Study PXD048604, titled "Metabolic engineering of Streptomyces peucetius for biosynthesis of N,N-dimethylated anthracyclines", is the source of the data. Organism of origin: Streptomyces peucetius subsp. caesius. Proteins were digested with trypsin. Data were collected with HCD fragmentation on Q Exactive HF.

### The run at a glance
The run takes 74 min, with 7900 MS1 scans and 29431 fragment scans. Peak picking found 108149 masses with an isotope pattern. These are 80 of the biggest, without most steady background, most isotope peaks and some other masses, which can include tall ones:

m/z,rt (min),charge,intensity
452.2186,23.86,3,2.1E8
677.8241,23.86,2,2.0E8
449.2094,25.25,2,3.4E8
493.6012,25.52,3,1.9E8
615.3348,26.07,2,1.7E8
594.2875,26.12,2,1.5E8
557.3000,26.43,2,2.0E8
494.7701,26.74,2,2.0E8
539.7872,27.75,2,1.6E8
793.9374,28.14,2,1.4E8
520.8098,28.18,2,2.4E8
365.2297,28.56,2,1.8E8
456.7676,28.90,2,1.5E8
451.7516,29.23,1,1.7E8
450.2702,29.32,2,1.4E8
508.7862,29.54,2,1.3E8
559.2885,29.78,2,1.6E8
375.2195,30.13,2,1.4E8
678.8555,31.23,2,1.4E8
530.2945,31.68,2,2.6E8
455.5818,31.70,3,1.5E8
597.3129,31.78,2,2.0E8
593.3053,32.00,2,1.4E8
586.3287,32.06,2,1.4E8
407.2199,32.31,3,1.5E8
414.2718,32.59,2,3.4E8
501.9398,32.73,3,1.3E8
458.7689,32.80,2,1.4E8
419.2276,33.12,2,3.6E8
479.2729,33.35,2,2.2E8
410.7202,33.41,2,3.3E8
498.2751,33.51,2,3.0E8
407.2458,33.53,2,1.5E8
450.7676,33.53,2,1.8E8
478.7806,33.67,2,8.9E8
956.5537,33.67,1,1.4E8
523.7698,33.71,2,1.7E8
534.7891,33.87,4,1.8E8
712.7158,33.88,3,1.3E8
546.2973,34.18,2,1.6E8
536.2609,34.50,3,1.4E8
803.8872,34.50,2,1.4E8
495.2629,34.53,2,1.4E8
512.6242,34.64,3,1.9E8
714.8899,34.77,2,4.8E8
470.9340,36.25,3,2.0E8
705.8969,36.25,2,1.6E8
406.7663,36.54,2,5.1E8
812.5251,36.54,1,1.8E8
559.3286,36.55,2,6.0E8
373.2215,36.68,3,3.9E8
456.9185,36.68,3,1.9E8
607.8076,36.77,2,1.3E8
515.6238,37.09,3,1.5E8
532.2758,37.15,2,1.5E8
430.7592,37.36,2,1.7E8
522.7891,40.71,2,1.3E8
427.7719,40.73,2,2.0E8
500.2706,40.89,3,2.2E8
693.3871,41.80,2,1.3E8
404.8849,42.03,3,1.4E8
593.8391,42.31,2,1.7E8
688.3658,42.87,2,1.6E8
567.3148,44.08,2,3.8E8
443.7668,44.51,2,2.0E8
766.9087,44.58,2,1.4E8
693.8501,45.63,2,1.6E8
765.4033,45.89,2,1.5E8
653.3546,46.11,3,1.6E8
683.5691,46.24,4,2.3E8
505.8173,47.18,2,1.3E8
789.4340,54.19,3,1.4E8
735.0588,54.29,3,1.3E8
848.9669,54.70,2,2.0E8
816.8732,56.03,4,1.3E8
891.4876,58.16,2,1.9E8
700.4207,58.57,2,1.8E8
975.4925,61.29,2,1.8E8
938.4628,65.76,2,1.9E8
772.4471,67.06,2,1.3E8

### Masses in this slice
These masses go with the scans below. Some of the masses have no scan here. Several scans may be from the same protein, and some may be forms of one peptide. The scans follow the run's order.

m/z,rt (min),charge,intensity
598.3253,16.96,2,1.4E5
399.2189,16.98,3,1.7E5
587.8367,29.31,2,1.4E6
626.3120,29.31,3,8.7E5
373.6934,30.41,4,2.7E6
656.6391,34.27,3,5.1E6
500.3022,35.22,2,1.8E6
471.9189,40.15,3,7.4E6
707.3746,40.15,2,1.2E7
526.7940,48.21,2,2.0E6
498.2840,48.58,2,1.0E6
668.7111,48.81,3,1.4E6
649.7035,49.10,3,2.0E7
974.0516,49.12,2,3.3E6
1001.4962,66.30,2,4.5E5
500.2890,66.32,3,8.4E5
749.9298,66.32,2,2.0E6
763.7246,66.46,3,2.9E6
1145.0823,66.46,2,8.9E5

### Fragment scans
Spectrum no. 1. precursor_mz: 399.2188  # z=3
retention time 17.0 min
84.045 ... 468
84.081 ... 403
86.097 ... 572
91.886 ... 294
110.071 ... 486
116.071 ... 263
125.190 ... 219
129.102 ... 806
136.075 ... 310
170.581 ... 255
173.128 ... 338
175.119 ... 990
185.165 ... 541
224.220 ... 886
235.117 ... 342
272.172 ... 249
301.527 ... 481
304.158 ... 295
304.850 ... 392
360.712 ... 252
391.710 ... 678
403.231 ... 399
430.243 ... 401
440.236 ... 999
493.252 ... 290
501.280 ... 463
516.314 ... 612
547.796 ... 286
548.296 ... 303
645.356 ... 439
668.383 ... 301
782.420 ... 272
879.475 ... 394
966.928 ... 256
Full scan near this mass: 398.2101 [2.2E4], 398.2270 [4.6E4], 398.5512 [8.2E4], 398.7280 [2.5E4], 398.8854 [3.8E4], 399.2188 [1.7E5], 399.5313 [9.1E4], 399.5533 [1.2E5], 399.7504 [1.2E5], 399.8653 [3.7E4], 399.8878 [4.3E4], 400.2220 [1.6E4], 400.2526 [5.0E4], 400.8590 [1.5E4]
Annotation:
y(1) +R	175.12
y(2) +E	304.16
y(3) +V	403.23
y(4) +I	516.31
y(5) +E	645.36
y(6) +H	782.42
y(6)^2	391.71
y(7) +P	879.48
y(7)^2	440.24
y(9)^2 +SK	547.80
PH internal	235.12
immonium E-H2O	84.05
immonium K-NH3	84.08
immonium L/I	86.10
immonium H	110.07
y(9)^2 M+1	548.30
Leading candidate: TSKPHEIVER (prob. 99%)
Source protein: Metallopeptidase TldD-related protein (OGH68_07900, A0ABY6I3R9)

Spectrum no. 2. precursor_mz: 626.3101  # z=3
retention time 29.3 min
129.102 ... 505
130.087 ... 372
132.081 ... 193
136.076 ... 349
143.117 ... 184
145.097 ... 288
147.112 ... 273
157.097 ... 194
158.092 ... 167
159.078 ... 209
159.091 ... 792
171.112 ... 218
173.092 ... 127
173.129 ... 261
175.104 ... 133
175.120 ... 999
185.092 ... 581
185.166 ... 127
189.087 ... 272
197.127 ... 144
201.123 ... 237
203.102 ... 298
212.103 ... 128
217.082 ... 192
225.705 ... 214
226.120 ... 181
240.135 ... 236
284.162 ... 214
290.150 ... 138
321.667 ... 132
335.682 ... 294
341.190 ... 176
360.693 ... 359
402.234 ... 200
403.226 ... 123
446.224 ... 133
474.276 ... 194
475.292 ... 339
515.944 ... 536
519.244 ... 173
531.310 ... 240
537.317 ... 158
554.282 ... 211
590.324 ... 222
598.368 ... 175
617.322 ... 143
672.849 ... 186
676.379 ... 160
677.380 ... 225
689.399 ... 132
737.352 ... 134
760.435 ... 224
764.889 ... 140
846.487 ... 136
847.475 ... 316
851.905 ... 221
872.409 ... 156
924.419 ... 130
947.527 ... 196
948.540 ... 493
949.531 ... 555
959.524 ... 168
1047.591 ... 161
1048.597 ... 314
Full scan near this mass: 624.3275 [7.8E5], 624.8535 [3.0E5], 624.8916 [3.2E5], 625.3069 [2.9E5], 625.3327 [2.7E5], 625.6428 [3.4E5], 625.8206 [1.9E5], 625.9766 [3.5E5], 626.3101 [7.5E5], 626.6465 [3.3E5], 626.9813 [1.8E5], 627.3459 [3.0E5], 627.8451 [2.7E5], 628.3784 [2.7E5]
Annotation: -
Leading candidate: no reliable match

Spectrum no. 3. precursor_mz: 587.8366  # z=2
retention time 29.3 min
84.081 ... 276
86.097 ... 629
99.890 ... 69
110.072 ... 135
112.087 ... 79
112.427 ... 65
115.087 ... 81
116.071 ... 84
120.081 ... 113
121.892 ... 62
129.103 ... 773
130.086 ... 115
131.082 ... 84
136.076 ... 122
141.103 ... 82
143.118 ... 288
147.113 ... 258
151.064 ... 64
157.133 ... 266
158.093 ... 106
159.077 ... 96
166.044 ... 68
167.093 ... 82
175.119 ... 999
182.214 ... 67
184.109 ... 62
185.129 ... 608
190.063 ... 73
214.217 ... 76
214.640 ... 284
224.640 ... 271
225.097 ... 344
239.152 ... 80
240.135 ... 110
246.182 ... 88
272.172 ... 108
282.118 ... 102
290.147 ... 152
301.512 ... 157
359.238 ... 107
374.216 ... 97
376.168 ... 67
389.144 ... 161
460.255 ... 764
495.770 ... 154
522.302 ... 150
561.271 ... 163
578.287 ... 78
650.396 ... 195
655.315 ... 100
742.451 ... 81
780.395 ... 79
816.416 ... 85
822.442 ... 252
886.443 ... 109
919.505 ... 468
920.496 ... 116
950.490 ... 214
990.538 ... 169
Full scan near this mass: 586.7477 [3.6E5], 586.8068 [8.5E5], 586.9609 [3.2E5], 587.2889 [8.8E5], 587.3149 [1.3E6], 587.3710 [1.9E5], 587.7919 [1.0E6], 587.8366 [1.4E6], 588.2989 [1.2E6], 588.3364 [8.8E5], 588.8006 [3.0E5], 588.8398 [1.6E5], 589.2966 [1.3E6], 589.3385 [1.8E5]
Annotation:
y(1) +R	175.12
y(3) +LA	359.24
y(4) +Y	522.30
y(5) +K	650.40
y(7) +GD	822.44
y(8) +P	919.51
y(8)^2	460.26
y(9) +A	990.54
y(9)^2	495.77
b(2) +IA	185.13
b(8)	816.42
y(1)-NH3	158.09
y(6)-H2O^2	374.22
a(2)	157.13
AAP internal	240.14
immonium K-NH3	84.08
immonium L/I	86.10
immonium R-NH3	112.09
immonium Y	136.08
Leading candidate: IAAPGDKYLAR (prob. 99%)
Source protein: PQQ-binding-like beta-propeller repeat protein (OGH68_14535, A0ABY6I6F1)

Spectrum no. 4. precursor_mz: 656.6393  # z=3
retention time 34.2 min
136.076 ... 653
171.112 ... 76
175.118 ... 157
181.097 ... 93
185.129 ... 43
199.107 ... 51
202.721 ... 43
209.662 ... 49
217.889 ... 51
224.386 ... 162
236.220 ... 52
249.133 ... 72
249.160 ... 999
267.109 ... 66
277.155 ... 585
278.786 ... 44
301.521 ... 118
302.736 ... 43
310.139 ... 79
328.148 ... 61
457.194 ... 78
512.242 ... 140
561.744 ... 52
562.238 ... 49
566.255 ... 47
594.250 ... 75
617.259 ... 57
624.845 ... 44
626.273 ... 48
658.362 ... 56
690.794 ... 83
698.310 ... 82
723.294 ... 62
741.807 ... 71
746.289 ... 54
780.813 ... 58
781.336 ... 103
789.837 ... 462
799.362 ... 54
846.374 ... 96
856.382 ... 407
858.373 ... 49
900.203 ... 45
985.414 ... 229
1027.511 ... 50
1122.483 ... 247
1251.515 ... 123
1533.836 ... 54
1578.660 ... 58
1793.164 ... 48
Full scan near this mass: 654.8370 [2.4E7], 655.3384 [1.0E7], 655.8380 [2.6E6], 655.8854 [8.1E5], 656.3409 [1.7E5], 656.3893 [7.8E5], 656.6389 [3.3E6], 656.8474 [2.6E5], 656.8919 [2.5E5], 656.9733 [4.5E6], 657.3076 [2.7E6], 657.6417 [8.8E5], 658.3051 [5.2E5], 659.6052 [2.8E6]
Annotation:
y(1) +R	175.12
y(4) +SYS	512.24
y(6) +GE	698.31
y(7) +T	799.36
y(8) +G	856.38
y(9) +E	985.41
y(10) +H	1122.48
y(10)^2	561.74
y(11) +E	1251.52
y(11)^2	626.27
y(12)^2 +E	690.79
y(14) +PT	1578.66
y(14)^2	789.84
y(15)^2 +L	846.37
b(2) +IY	277.16
y(7)-H2O	781.34
y(11)-H2O^2	617.26
a(2)	249.16
PT-CO internal	171.11
PT-H2O internal	181.10
PT internal	199.11
EH internal	267.11
PTE-H2O internal	310.14
PTE internal	328.15
PTEE internal	457.19
PTEEH internal	594.25
PTEEHE internal	723.29
immonium Y	136.08
Leading candidate: IYLPTEEHEGTGESYSR (prob. 70%); or LYLPTEEHEGTGESYSR (prob. 25%)
The sequence fits with Ile and with Leu.
Source protein: PQQ-binding-like beta-propeller repeat protein (OGH68_14535, A0ABY6I6F1)

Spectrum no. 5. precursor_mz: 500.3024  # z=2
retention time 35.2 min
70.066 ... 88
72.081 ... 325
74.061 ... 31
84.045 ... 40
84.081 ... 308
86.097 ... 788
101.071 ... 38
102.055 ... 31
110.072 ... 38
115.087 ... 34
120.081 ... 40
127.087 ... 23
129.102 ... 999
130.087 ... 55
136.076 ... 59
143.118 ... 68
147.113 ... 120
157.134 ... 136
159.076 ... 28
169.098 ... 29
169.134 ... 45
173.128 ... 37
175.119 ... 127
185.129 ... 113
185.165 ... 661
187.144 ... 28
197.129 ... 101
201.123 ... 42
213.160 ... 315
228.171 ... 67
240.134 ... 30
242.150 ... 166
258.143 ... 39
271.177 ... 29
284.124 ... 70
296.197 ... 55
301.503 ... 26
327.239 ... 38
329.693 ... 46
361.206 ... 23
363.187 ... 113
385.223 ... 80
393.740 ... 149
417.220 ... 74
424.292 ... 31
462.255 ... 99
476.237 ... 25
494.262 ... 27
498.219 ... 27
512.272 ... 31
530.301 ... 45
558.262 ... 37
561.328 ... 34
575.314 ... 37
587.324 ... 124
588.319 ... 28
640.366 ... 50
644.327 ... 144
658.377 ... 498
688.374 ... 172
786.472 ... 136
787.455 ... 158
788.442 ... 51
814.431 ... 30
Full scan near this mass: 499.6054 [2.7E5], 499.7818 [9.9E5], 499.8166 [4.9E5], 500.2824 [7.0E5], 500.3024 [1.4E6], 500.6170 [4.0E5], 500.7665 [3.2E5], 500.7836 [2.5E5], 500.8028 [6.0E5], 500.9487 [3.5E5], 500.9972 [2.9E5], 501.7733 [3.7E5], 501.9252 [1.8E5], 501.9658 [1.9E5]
Annotation:
y(1) +R	175.12
y(5)	417.22
y(6) +L	530.30
y(7) +G	587.32
y(8) +T	688.37
b(2) +VL	213.16
y(9)-H2O^2	385.22
a(2)	185.17
VTG-H2O internal	240.13
VTG internal	258.14
immonium V	72.08
immonium T	74.06
immonium L/I	86.10
Leading candidate: VLVTGLGGAGR (prob. 99%)
Source protein: ArsA family ATPase (OGH68_09330, A0ABY6I3W2)

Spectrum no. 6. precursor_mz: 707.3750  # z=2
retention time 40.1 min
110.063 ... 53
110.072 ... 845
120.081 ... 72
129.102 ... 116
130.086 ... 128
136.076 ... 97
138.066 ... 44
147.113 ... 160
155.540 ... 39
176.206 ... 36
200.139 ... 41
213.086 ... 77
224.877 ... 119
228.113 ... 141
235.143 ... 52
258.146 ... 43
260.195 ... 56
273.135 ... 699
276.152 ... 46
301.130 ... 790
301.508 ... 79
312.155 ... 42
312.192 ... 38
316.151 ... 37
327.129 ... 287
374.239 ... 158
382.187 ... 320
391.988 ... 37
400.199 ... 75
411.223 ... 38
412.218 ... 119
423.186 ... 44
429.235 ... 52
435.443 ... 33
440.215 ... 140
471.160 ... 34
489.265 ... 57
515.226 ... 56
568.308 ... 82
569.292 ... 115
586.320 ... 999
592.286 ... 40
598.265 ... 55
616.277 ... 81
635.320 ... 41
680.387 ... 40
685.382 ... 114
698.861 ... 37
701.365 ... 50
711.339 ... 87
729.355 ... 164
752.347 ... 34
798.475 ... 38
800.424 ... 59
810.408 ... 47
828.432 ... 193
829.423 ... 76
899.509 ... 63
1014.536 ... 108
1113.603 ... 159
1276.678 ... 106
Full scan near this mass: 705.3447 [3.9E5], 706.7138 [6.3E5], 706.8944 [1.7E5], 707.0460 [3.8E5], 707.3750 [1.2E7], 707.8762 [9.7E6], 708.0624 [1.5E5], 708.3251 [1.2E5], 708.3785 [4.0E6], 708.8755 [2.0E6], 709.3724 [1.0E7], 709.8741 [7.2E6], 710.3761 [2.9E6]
Annotation:
y(1) +K	147.11
y(2) +L	260.20
y(3) +N	374.24
y(4) +D	489.27
y(5) +P	586.32
y(6) +V	685.38
y(7) +L	798.48
y(8) +T	899.51
y(9) +D	1014.54
y(10) +V	1113.60
y(11) +Y	1276.68
b(2) +HY	301.13
b(3) +V	400.20
b(4) +D	515.23
b(5) +T	616.28
b(6) +L	729.36
b(7) +V	828.43
y(1)-H2O	129.10
y(1)-NH3	130.09
y(5)-H2O	568.31
y(5)-NH3	569.29
b(3)-H2O	382.19
b(5)-H2O	598.27
b(6)-H2O	711.34
b(7)-H2O	810.41
a(2)	273.14
a(6)	701.37
precursor-NH3^2	698.86
PD internal	213.09
VPD internal	312.16
VDT internal	316.15
PDN internal	327.13
VDTL internal	429.24
PDNL internal	440.22
immonium H	110.07
immonium Y	136.08
Leading candidate: HYVDTLVPDNLK (prob. 99%)

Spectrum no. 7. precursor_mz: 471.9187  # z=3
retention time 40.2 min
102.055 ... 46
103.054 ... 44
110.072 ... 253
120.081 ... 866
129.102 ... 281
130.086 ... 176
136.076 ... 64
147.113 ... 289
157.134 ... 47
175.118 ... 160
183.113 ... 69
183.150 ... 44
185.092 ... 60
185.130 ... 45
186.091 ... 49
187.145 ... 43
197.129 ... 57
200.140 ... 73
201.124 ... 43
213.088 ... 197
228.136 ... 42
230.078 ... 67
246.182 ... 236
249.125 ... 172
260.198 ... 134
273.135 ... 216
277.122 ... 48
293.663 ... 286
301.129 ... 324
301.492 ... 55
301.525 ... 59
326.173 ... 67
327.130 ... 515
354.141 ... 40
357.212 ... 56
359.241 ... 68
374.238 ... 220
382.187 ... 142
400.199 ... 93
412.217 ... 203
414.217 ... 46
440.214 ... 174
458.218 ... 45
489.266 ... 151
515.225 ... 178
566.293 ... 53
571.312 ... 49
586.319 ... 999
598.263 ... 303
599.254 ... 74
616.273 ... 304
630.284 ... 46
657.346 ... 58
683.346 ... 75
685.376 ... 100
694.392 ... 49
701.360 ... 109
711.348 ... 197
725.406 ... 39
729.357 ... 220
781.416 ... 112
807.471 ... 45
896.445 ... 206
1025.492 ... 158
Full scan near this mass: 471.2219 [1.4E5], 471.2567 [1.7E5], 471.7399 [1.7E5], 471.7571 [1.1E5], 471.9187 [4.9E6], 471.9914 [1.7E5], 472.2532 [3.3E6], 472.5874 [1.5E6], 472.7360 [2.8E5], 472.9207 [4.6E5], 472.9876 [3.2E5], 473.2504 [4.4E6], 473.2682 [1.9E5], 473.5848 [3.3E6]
Same neutral mass as scan 6, in a different charge state and at about the same time. Recurring here: scan 6's b(4), b(5), b(6), y(1), y(2), y(3), y(4) and y(5).
Annotation:
y(1) +K	147.11
y(2) +L	260.20
y(3) +N	374.24
y(4) +D	489.27
y(5) +P	586.32
y(5)^2	293.66
b(2) +HY	301.13
b(3) +V	400.20
b(4) +D	515.23
b(5) +T	616.27
b(6) +L	729.36
y(1)-H2O	129.10
y(1)-NH3	130.09
y(3)-NH3	357.21
b(3)-H2O	382.19
b(5)-H2O	598.26
b(6)-H2O	711.35
a(2)	273.14
a(6)	701.36
PD-CO internal	185.09
VP internal	197.13
NL-CO internal	200.14
PD internal	213.09
NL internal	228.14
DN internal	230.08
PDN internal	327.13
PDNL internal	440.21
immonium H	110.07
immonium Y	136.08
Leading candidate: HYVDTLVPDNLK (prob. 99%)

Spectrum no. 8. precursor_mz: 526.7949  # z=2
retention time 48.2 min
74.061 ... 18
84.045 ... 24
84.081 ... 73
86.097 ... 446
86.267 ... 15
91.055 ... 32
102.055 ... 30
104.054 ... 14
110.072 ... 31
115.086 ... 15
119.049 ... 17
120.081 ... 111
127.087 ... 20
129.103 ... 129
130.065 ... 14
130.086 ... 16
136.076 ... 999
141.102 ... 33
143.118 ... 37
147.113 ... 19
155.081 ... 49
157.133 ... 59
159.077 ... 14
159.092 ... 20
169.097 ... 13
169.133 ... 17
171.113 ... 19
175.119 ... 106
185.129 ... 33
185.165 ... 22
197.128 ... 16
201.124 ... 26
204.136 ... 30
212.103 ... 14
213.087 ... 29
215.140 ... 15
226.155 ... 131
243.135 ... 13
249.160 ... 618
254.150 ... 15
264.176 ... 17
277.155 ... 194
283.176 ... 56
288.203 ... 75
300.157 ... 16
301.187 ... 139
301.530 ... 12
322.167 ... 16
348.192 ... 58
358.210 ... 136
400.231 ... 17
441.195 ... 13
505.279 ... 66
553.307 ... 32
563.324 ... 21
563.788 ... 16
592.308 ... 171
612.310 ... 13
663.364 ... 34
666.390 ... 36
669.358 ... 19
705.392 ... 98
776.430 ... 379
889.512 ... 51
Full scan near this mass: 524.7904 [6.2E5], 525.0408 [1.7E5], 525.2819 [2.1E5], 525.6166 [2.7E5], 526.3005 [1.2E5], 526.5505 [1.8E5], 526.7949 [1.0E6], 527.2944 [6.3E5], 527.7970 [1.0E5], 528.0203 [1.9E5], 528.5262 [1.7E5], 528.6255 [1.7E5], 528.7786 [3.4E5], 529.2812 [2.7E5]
Annotation:
y(2) +KG	204.14
y(3) +P	301.19
y(4) +G	358.21
y(5) +F	505.28
y(6) +S	592.31
y(7) +I	705.39
y(8) +A	776.43
y(9) +L	889.51
b(2) +YL	277.16
b(3) +A	348.19
y(3)-H2O	283.18
a(2)	249.16
GP-CO internal	127.09
GP internal	155.08
LA-CO internal	157.13
LA internal	185.13
IS internal	201.12
PK internal	226.16
immonium K-NH3	84.08
immonium L/I	86.10
immonium F	120.08
immonium Y	136.08
Leading candidate: YLAISFGPKG (prob. 99%)
Source protein: PQQ-binding-like beta-propeller repeat protein (OGH68_14535, A0ABY6I6F1)

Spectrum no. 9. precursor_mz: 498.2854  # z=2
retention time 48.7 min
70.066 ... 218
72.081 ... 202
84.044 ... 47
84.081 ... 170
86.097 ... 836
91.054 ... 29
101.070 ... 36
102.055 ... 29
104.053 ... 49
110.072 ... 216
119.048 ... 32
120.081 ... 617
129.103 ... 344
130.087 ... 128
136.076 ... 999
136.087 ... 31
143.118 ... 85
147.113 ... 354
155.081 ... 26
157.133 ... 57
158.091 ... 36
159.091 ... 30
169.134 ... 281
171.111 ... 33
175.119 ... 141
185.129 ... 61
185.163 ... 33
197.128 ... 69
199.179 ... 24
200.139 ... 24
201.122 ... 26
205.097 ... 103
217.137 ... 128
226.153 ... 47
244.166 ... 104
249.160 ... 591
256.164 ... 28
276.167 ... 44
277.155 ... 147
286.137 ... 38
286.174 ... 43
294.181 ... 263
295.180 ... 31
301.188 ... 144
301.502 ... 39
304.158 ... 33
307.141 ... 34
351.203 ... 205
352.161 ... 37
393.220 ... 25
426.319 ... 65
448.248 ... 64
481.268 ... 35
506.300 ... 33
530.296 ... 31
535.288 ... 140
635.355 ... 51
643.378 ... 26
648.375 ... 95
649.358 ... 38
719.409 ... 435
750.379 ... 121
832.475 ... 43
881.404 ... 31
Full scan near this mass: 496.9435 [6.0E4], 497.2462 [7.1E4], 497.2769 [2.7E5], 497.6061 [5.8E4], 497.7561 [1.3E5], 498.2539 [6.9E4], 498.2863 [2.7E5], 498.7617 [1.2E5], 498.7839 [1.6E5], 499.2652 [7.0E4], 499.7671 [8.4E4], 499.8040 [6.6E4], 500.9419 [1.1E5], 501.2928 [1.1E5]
Compared with scan 8, this peptide measures about 57.02 Da lighter. Recurring here: scan 8's b(2). Moved by the same mass: scan 8's y(2) to 147.11 (y(1) here), y(3) to 244.17 (y(2) here), y(4) to 301.19 (y(3) here), y(6) to 535.29 (y(5) here), y(7) to 648.38 (y(6) here).
Annotation:
y(1) +K	147.11
y(2) +P	244.17
y(3) +G	301.19
y(5) +SF	535.29
y(6) +I	648.38
y(7) +A	719.41
b(2) +YL	277.16
y(1)-H2O	129.10
y(1)-NH3	130.09
y(2)-H2O	226.15
y(7)-H2O^2	351.20
b(5)-H2O	530.30
a(2)	249.16
GP internal	155.08
LA-CO internal	157.13
LA internal	185.13
IS internal	201.12
FG internal	205.10
immonium P	70.07
immonium K-NH3	84.08
immonium L/I	86.10
immonium F	120.08
immonium Y	136.08
Leading candidate: YLAISFGPK (prob. 99%)
Source protein: PQQ-binding-like beta-propeller repeat protein (OGH68_14535, A0ABY6I6F1)

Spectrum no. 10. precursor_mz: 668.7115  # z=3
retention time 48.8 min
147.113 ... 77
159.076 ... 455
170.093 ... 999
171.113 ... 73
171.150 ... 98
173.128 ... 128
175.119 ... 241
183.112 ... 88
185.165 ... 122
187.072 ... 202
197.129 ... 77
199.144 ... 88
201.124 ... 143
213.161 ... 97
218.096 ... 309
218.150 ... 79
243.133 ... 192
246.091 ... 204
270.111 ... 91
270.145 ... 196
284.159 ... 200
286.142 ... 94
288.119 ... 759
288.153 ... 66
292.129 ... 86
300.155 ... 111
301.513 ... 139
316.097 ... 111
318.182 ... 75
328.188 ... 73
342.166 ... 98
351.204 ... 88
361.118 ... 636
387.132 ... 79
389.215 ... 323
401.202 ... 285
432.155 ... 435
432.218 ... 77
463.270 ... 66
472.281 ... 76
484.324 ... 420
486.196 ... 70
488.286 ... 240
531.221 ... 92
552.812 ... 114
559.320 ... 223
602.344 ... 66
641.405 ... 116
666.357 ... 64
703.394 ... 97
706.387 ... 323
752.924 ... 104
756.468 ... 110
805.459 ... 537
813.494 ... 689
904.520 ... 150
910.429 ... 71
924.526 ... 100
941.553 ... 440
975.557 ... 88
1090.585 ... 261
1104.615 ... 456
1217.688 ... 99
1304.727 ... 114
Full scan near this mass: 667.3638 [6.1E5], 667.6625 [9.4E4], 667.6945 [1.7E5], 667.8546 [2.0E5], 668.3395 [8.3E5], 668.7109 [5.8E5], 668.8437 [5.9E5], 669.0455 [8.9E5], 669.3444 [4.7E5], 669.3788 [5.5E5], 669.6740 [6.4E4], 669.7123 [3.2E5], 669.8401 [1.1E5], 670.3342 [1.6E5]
Annotation:
y(1) +R	175.12
y(4) +PLV	484.32
y(6) +SK[+57.0215]	756.47
y(7) +G	813.49
y(8) +Q	941.55
y(9) +Y	1104.62
y(9)^2	552.81
y(11) +SL	1304.73
y(12)^2 +T	703.39
y(13)^2 +V	752.92
b(2) +TG	159.08
b(3) +E	288.12
b(4) +L	401.20
y(8)-NH3	924.53
b(3)-H2O	270.11
VTS-H2O internal	270.15
VTS internal	288.15
GEL internal	300.16
Leading candidate: TGELVVTSLYQGSK[+57.0215]PLVR (prob. 75%); or other (prob. 25%)

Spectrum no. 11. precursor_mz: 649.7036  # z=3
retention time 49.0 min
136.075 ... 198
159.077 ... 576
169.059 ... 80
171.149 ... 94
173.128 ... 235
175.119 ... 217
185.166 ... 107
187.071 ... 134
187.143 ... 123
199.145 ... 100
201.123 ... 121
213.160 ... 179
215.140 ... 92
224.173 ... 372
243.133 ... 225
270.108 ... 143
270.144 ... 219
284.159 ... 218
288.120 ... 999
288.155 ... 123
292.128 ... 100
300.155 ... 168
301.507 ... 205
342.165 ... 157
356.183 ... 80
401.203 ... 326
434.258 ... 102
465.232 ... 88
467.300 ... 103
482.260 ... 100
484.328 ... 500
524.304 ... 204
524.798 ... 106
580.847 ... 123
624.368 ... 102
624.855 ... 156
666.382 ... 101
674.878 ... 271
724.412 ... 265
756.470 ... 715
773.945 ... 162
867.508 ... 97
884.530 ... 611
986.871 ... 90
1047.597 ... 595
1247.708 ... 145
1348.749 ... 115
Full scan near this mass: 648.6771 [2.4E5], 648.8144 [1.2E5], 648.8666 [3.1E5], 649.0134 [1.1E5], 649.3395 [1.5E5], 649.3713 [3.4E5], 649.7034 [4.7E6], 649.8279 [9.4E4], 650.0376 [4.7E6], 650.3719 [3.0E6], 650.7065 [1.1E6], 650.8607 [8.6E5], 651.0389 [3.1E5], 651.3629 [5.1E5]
Annotation:
y(1) +R	175.12
y(4) +PLV	484.33
y(7) +GSK	756.47
y(8) +Q	884.53
y(9) +Y	1047.60
y(9)^2	524.30
y(10)^2 +L	580.85
y(11) +S	1247.71
y(11)^2	624.37
y(12) +T	1348.75
y(12)^2	674.88
y(13)^2 +V	724.41
y(14)^2 +V	773.95
b(2) +TG	159.08
b(3) +E	288.12
b(4) +L	401.20
y(4)-NH3	467.30
y(8)-NH3	867.51
y(8)-NH3^2	434.26
y(12)-NH3^2	666.38
b(3)-H2O	270.11
b(5)-H2O	482.26
GE-H2O internal	169.06
VV-CO internal	171.15
VT-CO internal	173.13
LV-CO internal	185.17
GE internal	187.07
VV internal	199.15
VT internal	201.12
LV internal	213.16
EL-CO internal	215.14
EL internal	243.13
VTS-H2O internal	270.14
VTS internal	288.16
YQ internal	292.13
GEL internal	300.16
TSLY internal	465.23
immonium Y	136.08
Leading candidate: TGELVVTSLYQGSKPLVR (prob. 99%)

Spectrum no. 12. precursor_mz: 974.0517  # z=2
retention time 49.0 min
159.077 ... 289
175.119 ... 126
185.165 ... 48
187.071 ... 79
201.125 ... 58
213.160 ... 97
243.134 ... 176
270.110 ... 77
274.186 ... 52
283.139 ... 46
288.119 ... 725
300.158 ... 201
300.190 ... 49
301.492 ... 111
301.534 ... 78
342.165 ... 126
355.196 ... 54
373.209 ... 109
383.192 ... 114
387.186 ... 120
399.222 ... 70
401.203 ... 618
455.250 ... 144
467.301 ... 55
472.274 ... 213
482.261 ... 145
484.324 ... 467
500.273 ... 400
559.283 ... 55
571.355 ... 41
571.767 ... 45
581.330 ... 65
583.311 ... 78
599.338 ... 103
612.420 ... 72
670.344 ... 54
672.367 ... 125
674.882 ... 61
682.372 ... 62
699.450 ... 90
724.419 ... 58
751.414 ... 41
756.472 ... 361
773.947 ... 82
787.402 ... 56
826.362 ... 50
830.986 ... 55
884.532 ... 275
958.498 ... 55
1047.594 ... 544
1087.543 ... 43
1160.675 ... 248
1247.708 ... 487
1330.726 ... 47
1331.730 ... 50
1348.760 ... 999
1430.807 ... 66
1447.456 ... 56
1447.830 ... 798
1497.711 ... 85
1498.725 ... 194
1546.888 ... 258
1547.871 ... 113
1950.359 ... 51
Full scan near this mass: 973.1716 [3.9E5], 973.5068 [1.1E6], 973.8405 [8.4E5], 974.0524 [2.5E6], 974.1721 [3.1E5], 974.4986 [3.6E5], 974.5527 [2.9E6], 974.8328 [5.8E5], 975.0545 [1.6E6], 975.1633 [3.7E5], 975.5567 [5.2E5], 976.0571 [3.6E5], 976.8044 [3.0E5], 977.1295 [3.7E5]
The same neutral mass as scan 11, in a different charge state and at about the same time. The peaks in common include that scan's y(7), y(8), y(9), y(11), y(12), y(12)^2, y(13)^2 and y(14)^2.
Annotation:
y(1) +R	175.12
y(2) +V	274.19
y(4) +PL	484.32
y(5) +K	612.42
y(6) +S	699.45
y(7) +G	756.47
y(8) +Q	884.53
y(9) +Y	1047.59
y(10) +L	1160.68
y(11) +S	1247.71
y(12) +T	1348.76
y(12)^2	674.88
y(13) +V	1447.83
y(13)^2	724.42
y(14) +V	1546.89
y(14)^2	773.95
b(2) +TG	159.08
b(3) +E	288.12
b(4) +L	401.20
b(5) +V	500.27
b(6) +V	599.34
y(4)-NH3	467.30
y(12)-NH3	1331.73
y(13)-NH3	1430.81
b(3)-H2O	270.11
b(4)-H2O	383.19
b(5)-H2O	482.26
b(6)-H2O	581.33
b(7)-H2O	682.37
a(4)	373.21
a(5)	472.27
LV-CO internal	185.17
GE internal	187.07
VT internal	201.13
LV internal	213.16
EL internal	243.13
GEL internal	300.16
VVT internal	300.19
GELV internal	399.22
Leading candidate: TGELVVTSLYQGSKPLVR (prob. 99%)

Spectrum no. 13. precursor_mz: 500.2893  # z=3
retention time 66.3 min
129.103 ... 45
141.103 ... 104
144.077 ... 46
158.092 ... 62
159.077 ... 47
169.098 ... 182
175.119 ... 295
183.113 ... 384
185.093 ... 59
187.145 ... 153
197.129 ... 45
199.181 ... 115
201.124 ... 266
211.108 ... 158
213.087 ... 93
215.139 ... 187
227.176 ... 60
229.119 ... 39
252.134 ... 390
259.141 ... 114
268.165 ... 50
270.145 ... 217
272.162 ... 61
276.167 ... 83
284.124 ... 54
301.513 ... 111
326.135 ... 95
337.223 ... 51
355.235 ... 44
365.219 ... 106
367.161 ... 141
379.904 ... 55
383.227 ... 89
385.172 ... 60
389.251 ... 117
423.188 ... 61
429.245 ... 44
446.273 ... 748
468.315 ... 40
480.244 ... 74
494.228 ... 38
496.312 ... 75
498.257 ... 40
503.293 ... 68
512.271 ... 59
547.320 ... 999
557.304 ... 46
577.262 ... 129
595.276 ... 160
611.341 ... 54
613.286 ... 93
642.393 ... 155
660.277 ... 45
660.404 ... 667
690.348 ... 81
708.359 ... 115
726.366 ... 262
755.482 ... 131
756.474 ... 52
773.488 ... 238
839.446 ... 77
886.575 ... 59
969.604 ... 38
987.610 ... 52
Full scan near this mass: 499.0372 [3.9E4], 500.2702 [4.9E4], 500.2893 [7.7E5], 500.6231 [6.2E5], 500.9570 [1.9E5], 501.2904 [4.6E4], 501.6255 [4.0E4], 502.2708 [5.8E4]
Annotation:
y(1) +R	175.12
y(2) +T	276.17
y(3) +L	389.25
y(4) +G	446.27
y(5) +T	547.32
y(6) +L	660.40
y(7) +L	773.49
y(8) +L	886.58
b(2) +EV	229.12
b(6)	613.29
b(7) +L	726.37
b(8) +L	839.45
y(1)-NH3	158.09
y(2)-NH3	259.14
y(4)-NH3	429.25
y(6)-H2O	642.39
y(7)-H2O	755.48
y(9)-H2O	969.60
b(2)-H2O	211.11
b(3)-H2O	326.14
b(4)-H2O	423.19
b(5)-H2O	494.23
b(6)-H2O	595.28
b(7)-H2O	708.36
a(2)	201.12
PA-CO internal	141.10
TG internal	159.08
PA internal	169.10
DP-CO internal	185.09
TL-CO internal	187.15
TL-H2O internal	197.13
LL-CO internal	199.18
DP internal	213.09
TL internal	215.14
LL internal	227.18
PAT-H2O internal	252.13
PAT internal	270.15
LTG internal	272.16
DPA internal	284.12
PATL internal	383.23
DPAT internal	385.17
PATLL internal	496.31
Leading candidate: EVDPATLLLTGLTR (prob. 99%)
Source protein: Metallopeptidase TldD-related protein (OGH68_07900, A0ABY6I3R9)

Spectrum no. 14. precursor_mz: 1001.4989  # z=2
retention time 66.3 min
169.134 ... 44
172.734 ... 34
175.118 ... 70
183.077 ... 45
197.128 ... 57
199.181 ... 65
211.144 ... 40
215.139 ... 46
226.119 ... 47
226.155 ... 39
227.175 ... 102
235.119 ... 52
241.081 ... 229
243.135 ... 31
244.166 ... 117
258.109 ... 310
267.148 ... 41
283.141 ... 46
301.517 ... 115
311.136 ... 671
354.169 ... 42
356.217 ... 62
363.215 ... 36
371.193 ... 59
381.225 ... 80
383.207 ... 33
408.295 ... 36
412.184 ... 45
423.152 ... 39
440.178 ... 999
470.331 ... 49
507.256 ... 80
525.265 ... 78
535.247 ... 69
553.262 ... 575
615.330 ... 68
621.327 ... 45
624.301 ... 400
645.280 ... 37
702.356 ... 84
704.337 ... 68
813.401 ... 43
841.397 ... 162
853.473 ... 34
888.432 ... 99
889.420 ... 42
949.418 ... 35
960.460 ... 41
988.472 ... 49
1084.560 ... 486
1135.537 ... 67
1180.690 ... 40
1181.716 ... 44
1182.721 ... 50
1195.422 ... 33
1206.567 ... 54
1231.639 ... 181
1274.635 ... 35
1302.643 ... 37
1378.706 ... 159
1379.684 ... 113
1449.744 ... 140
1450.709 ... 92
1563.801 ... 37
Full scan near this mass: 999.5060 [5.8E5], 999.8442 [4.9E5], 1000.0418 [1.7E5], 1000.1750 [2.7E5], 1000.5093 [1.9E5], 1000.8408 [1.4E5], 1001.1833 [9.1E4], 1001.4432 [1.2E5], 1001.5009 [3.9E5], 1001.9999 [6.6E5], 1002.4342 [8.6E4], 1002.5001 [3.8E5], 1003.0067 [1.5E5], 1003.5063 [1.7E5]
Annotation:
y(2) +PK	244.17
y(3) +H	381.23
y(5) +YA	615.33
y(6) +S	702.36
y(7) +W	888.43
y(9) +PV	1084.56
y(10) +F	1231.64
y(11) +F	1378.71
y(12) +A	1449.74
b(2) +[-17.0265]-QA	183.08
b(3) +Q	311.14
b(4) +E	440.18
b(5) +L	553.26
b(6) +A	624.30
y(2)-H2O	226.16
y(3)-H2O	363.22
b(4)-NH3	423.15
b(5)-H2O	535.25
a(3)	283.14
a(4)	412.18
a(5)	525.27
PV-CO internal	169.13
PV internal	197.13
EL-CO internal	215.14
HP internal	235.12
EL internal	243.14
QE internal	258.11
QEL internal	371.19
PVW internal	383.21
PVWSYA internal	704.34
Leading candidate: [-17.0265]-QAQELAFFPVWSYAHPK (prob. 99%)
Source protein: Aspartate aminotransferase family protein (OGH68_26695, A0ABY6ICH2)

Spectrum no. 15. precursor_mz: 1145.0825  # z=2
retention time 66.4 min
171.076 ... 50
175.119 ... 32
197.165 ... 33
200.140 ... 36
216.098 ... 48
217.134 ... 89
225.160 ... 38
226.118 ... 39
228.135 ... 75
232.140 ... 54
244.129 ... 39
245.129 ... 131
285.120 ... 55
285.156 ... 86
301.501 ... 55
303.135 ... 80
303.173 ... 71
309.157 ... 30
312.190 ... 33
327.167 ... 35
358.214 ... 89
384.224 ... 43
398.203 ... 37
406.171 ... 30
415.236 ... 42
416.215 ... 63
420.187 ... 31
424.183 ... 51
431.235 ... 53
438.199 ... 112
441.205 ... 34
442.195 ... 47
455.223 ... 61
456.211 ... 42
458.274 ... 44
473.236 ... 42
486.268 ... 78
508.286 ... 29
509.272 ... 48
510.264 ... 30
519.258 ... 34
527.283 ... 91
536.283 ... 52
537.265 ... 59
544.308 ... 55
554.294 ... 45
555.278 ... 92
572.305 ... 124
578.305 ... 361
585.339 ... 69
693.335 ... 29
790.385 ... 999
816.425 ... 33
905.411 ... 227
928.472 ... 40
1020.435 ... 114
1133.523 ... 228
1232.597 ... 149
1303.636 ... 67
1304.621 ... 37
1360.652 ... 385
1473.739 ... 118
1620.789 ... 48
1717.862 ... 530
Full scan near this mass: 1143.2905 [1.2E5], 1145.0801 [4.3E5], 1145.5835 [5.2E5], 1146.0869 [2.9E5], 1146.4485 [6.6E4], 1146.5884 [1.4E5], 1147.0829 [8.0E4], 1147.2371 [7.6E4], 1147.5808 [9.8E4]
Annotation:
y(1) +R	175.12
y(2) +G	232.14
y(3) +A	303.17
y(4) +Q	431.24
y(5) +F	578.31
y(6) +D	693.34
y(7) +P	790.39
y(8) +D	905.41
y(9) +D	1020.44
y(10) +L	1133.52
y(11) +V	1232.60
y(12) +A	1303.64
y(13) +G	1360.65
y(14) +L	1473.74
y(15) +F	1620.79
y(16) +P	1717.86
b(3) +GVS	244.13
b(6) +TNL	572.31
b(8) +PF	816.43
b(3)-H2O	226.12
b(4)-H2O	327.17
b(5)-H2O	441.21
b(5)-NH3	442.20
b(6)-H2O	554.29
b(6)-NH3	555.28
a(6)	544.31
NL-CO internal	200.14
TN internal	216.10
PF-CO internal	217.13
NL internal	228.14
PF internal	245.13
LPF internal	358.21
PFLG internal	415.24
STNL internal	416.22
PFLGA internal	486.27
PFLGAV internal	585.34
Leading candidate: GVSTNLPFLGAVLDDPDFQAGR (prob. 99%)

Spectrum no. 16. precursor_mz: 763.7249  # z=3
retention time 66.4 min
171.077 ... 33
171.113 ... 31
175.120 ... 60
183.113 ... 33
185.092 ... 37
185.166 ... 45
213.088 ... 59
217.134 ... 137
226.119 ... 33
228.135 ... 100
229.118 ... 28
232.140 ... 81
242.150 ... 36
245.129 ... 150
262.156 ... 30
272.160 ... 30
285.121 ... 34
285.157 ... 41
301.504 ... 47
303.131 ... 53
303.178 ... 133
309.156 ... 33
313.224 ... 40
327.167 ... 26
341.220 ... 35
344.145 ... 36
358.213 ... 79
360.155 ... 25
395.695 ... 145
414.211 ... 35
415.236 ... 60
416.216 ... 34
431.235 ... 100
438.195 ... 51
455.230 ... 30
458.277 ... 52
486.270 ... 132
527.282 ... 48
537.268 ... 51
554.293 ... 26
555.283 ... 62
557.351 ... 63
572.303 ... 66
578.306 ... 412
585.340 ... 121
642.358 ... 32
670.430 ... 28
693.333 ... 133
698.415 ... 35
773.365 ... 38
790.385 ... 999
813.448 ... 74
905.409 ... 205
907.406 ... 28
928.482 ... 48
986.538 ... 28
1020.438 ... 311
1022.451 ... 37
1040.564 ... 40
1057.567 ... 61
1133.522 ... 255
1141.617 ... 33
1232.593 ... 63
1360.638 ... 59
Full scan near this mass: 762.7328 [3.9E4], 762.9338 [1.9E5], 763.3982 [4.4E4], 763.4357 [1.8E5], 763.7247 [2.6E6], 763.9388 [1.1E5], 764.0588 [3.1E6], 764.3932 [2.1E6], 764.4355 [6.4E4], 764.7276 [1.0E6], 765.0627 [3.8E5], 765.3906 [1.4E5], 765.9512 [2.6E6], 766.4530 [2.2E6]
The same neutral mass as scan 15, in a different charge state and at about the same time. The peaks in common include that scan's y(5), y(6), y(7), y(8), y(9), y(10), y(11) and y(13).
Annotation:
y(1) +R	175.12
y(2) +G	232.14
y(3) +A	303.18
y(4) +Q	431.24
y(5) +F	578.31
y(6) +D	693.33
y(7) +P	790.39
y(7)^2	395.70
y(8) +D	905.41
y(9) +D	1020.44
y(10) +L	1133.52
y(11) +V	1232.59
y(13) +GA	1360.64
b(6)	572.30
b(10)	986.54
b(11) +A	1057.57
y(4)-NH3	414.21
y(7)-NH3	773.37
b(3)-H2O	226.12
b(4)-H2O	327.17
b(6)-H2O	554.29
b(6)-NH3	555.28
LG internal	171.11
DP-CO internal	185.09
DP internal	213.09
PF-CO internal	217.13
NL internal	228.14
LD internal	229.12
LGA internal	242.15
PF internal	245.13
STN-H2O internal	285.12
STN internal	303.13
LGAV internal	341.22
LDD internal	344.15
LPF internal	358.21
PDF internal	360.16
PFLG internal	415.24
STNL internal	416.22
PFLGA internal	486.27
PFLGAV internal	585.34
Leading candidate: GVSTNLPFLGAVLDDPDFQAGR (prob. 99%)

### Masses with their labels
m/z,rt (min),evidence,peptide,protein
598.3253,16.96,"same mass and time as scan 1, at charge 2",TSKPHEIVER,Metallopeptidase TldD-related protein (A0ABY6I3R9)
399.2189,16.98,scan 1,TSKPHEIVER,Metallopeptidase TldD-related protein (A0ABY6I3R9)
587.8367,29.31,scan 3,IAAPGDKYLAR,PQQ-binding-like beta-propeller repeat protein (A0ABY6I6F1)
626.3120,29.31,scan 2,unassigned,-
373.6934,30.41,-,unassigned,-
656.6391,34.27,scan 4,IYLPTEEHEGTGESYSR (I or L uncertain),PQQ-binding-like beta-propeller repeat protein (A0ABY6I6F1)
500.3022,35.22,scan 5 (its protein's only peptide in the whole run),VLVTGLGGAGR,ArsA family ATPase (A0ABY6I3W2) (rests on one peptide)
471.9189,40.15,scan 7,HYVDTLVPDNLK,-
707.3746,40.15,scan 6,HYVDTLVPDNLK,-
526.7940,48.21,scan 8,YLAISFGPKG,PQQ-binding-like beta-propeller repeat protein (A0ABY6I6F1)
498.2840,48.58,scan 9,YLAISFGPK,PQQ-binding-like beta-propeller repeat protein (A0ABY6I6F1)
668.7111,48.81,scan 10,TGELVVTSLYQGSK[+57.0215]PLVR (uncertain),-
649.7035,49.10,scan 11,TGELVVTSLYQGSKPLVR,-
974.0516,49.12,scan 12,TGELVVTSLYQGSKPLVR,-
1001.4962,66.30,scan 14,[-17.0265]-QAQELAFFPVWSYAHPK,Aspartate aminotransferase family protein (A0ABY6ICH2)
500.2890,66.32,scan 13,EVDPATLLLTGLTR,Metallopeptidase TldD-related protein (A0ABY6I3R9)
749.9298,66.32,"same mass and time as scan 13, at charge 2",EVDPATLLLTGLTR,Metallopeptidase TldD-related protein (A0ABY6I3R9)
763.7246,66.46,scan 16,GVSTNLPFLGAVLDDPDFQAGR,-
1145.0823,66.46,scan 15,GVSTNLPFLGAVLDDPDFQAGR,-

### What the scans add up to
- Scans 1 and 13: 2 peptides of Metallopeptidase TldD-related protein (OGH68_07900, A0ABY6I3R9). These scans cover residues 5-14 and 380-393 of its 464 residues.
- Scans 3, 4, 8 and 9: 4 peptides of PQQ-binding-like beta-propeller repeat protein (OGH68_14535, A0ABY6I6F1). These scans cover residues 447-457, 477-493 and 607-616 of its 616 residues.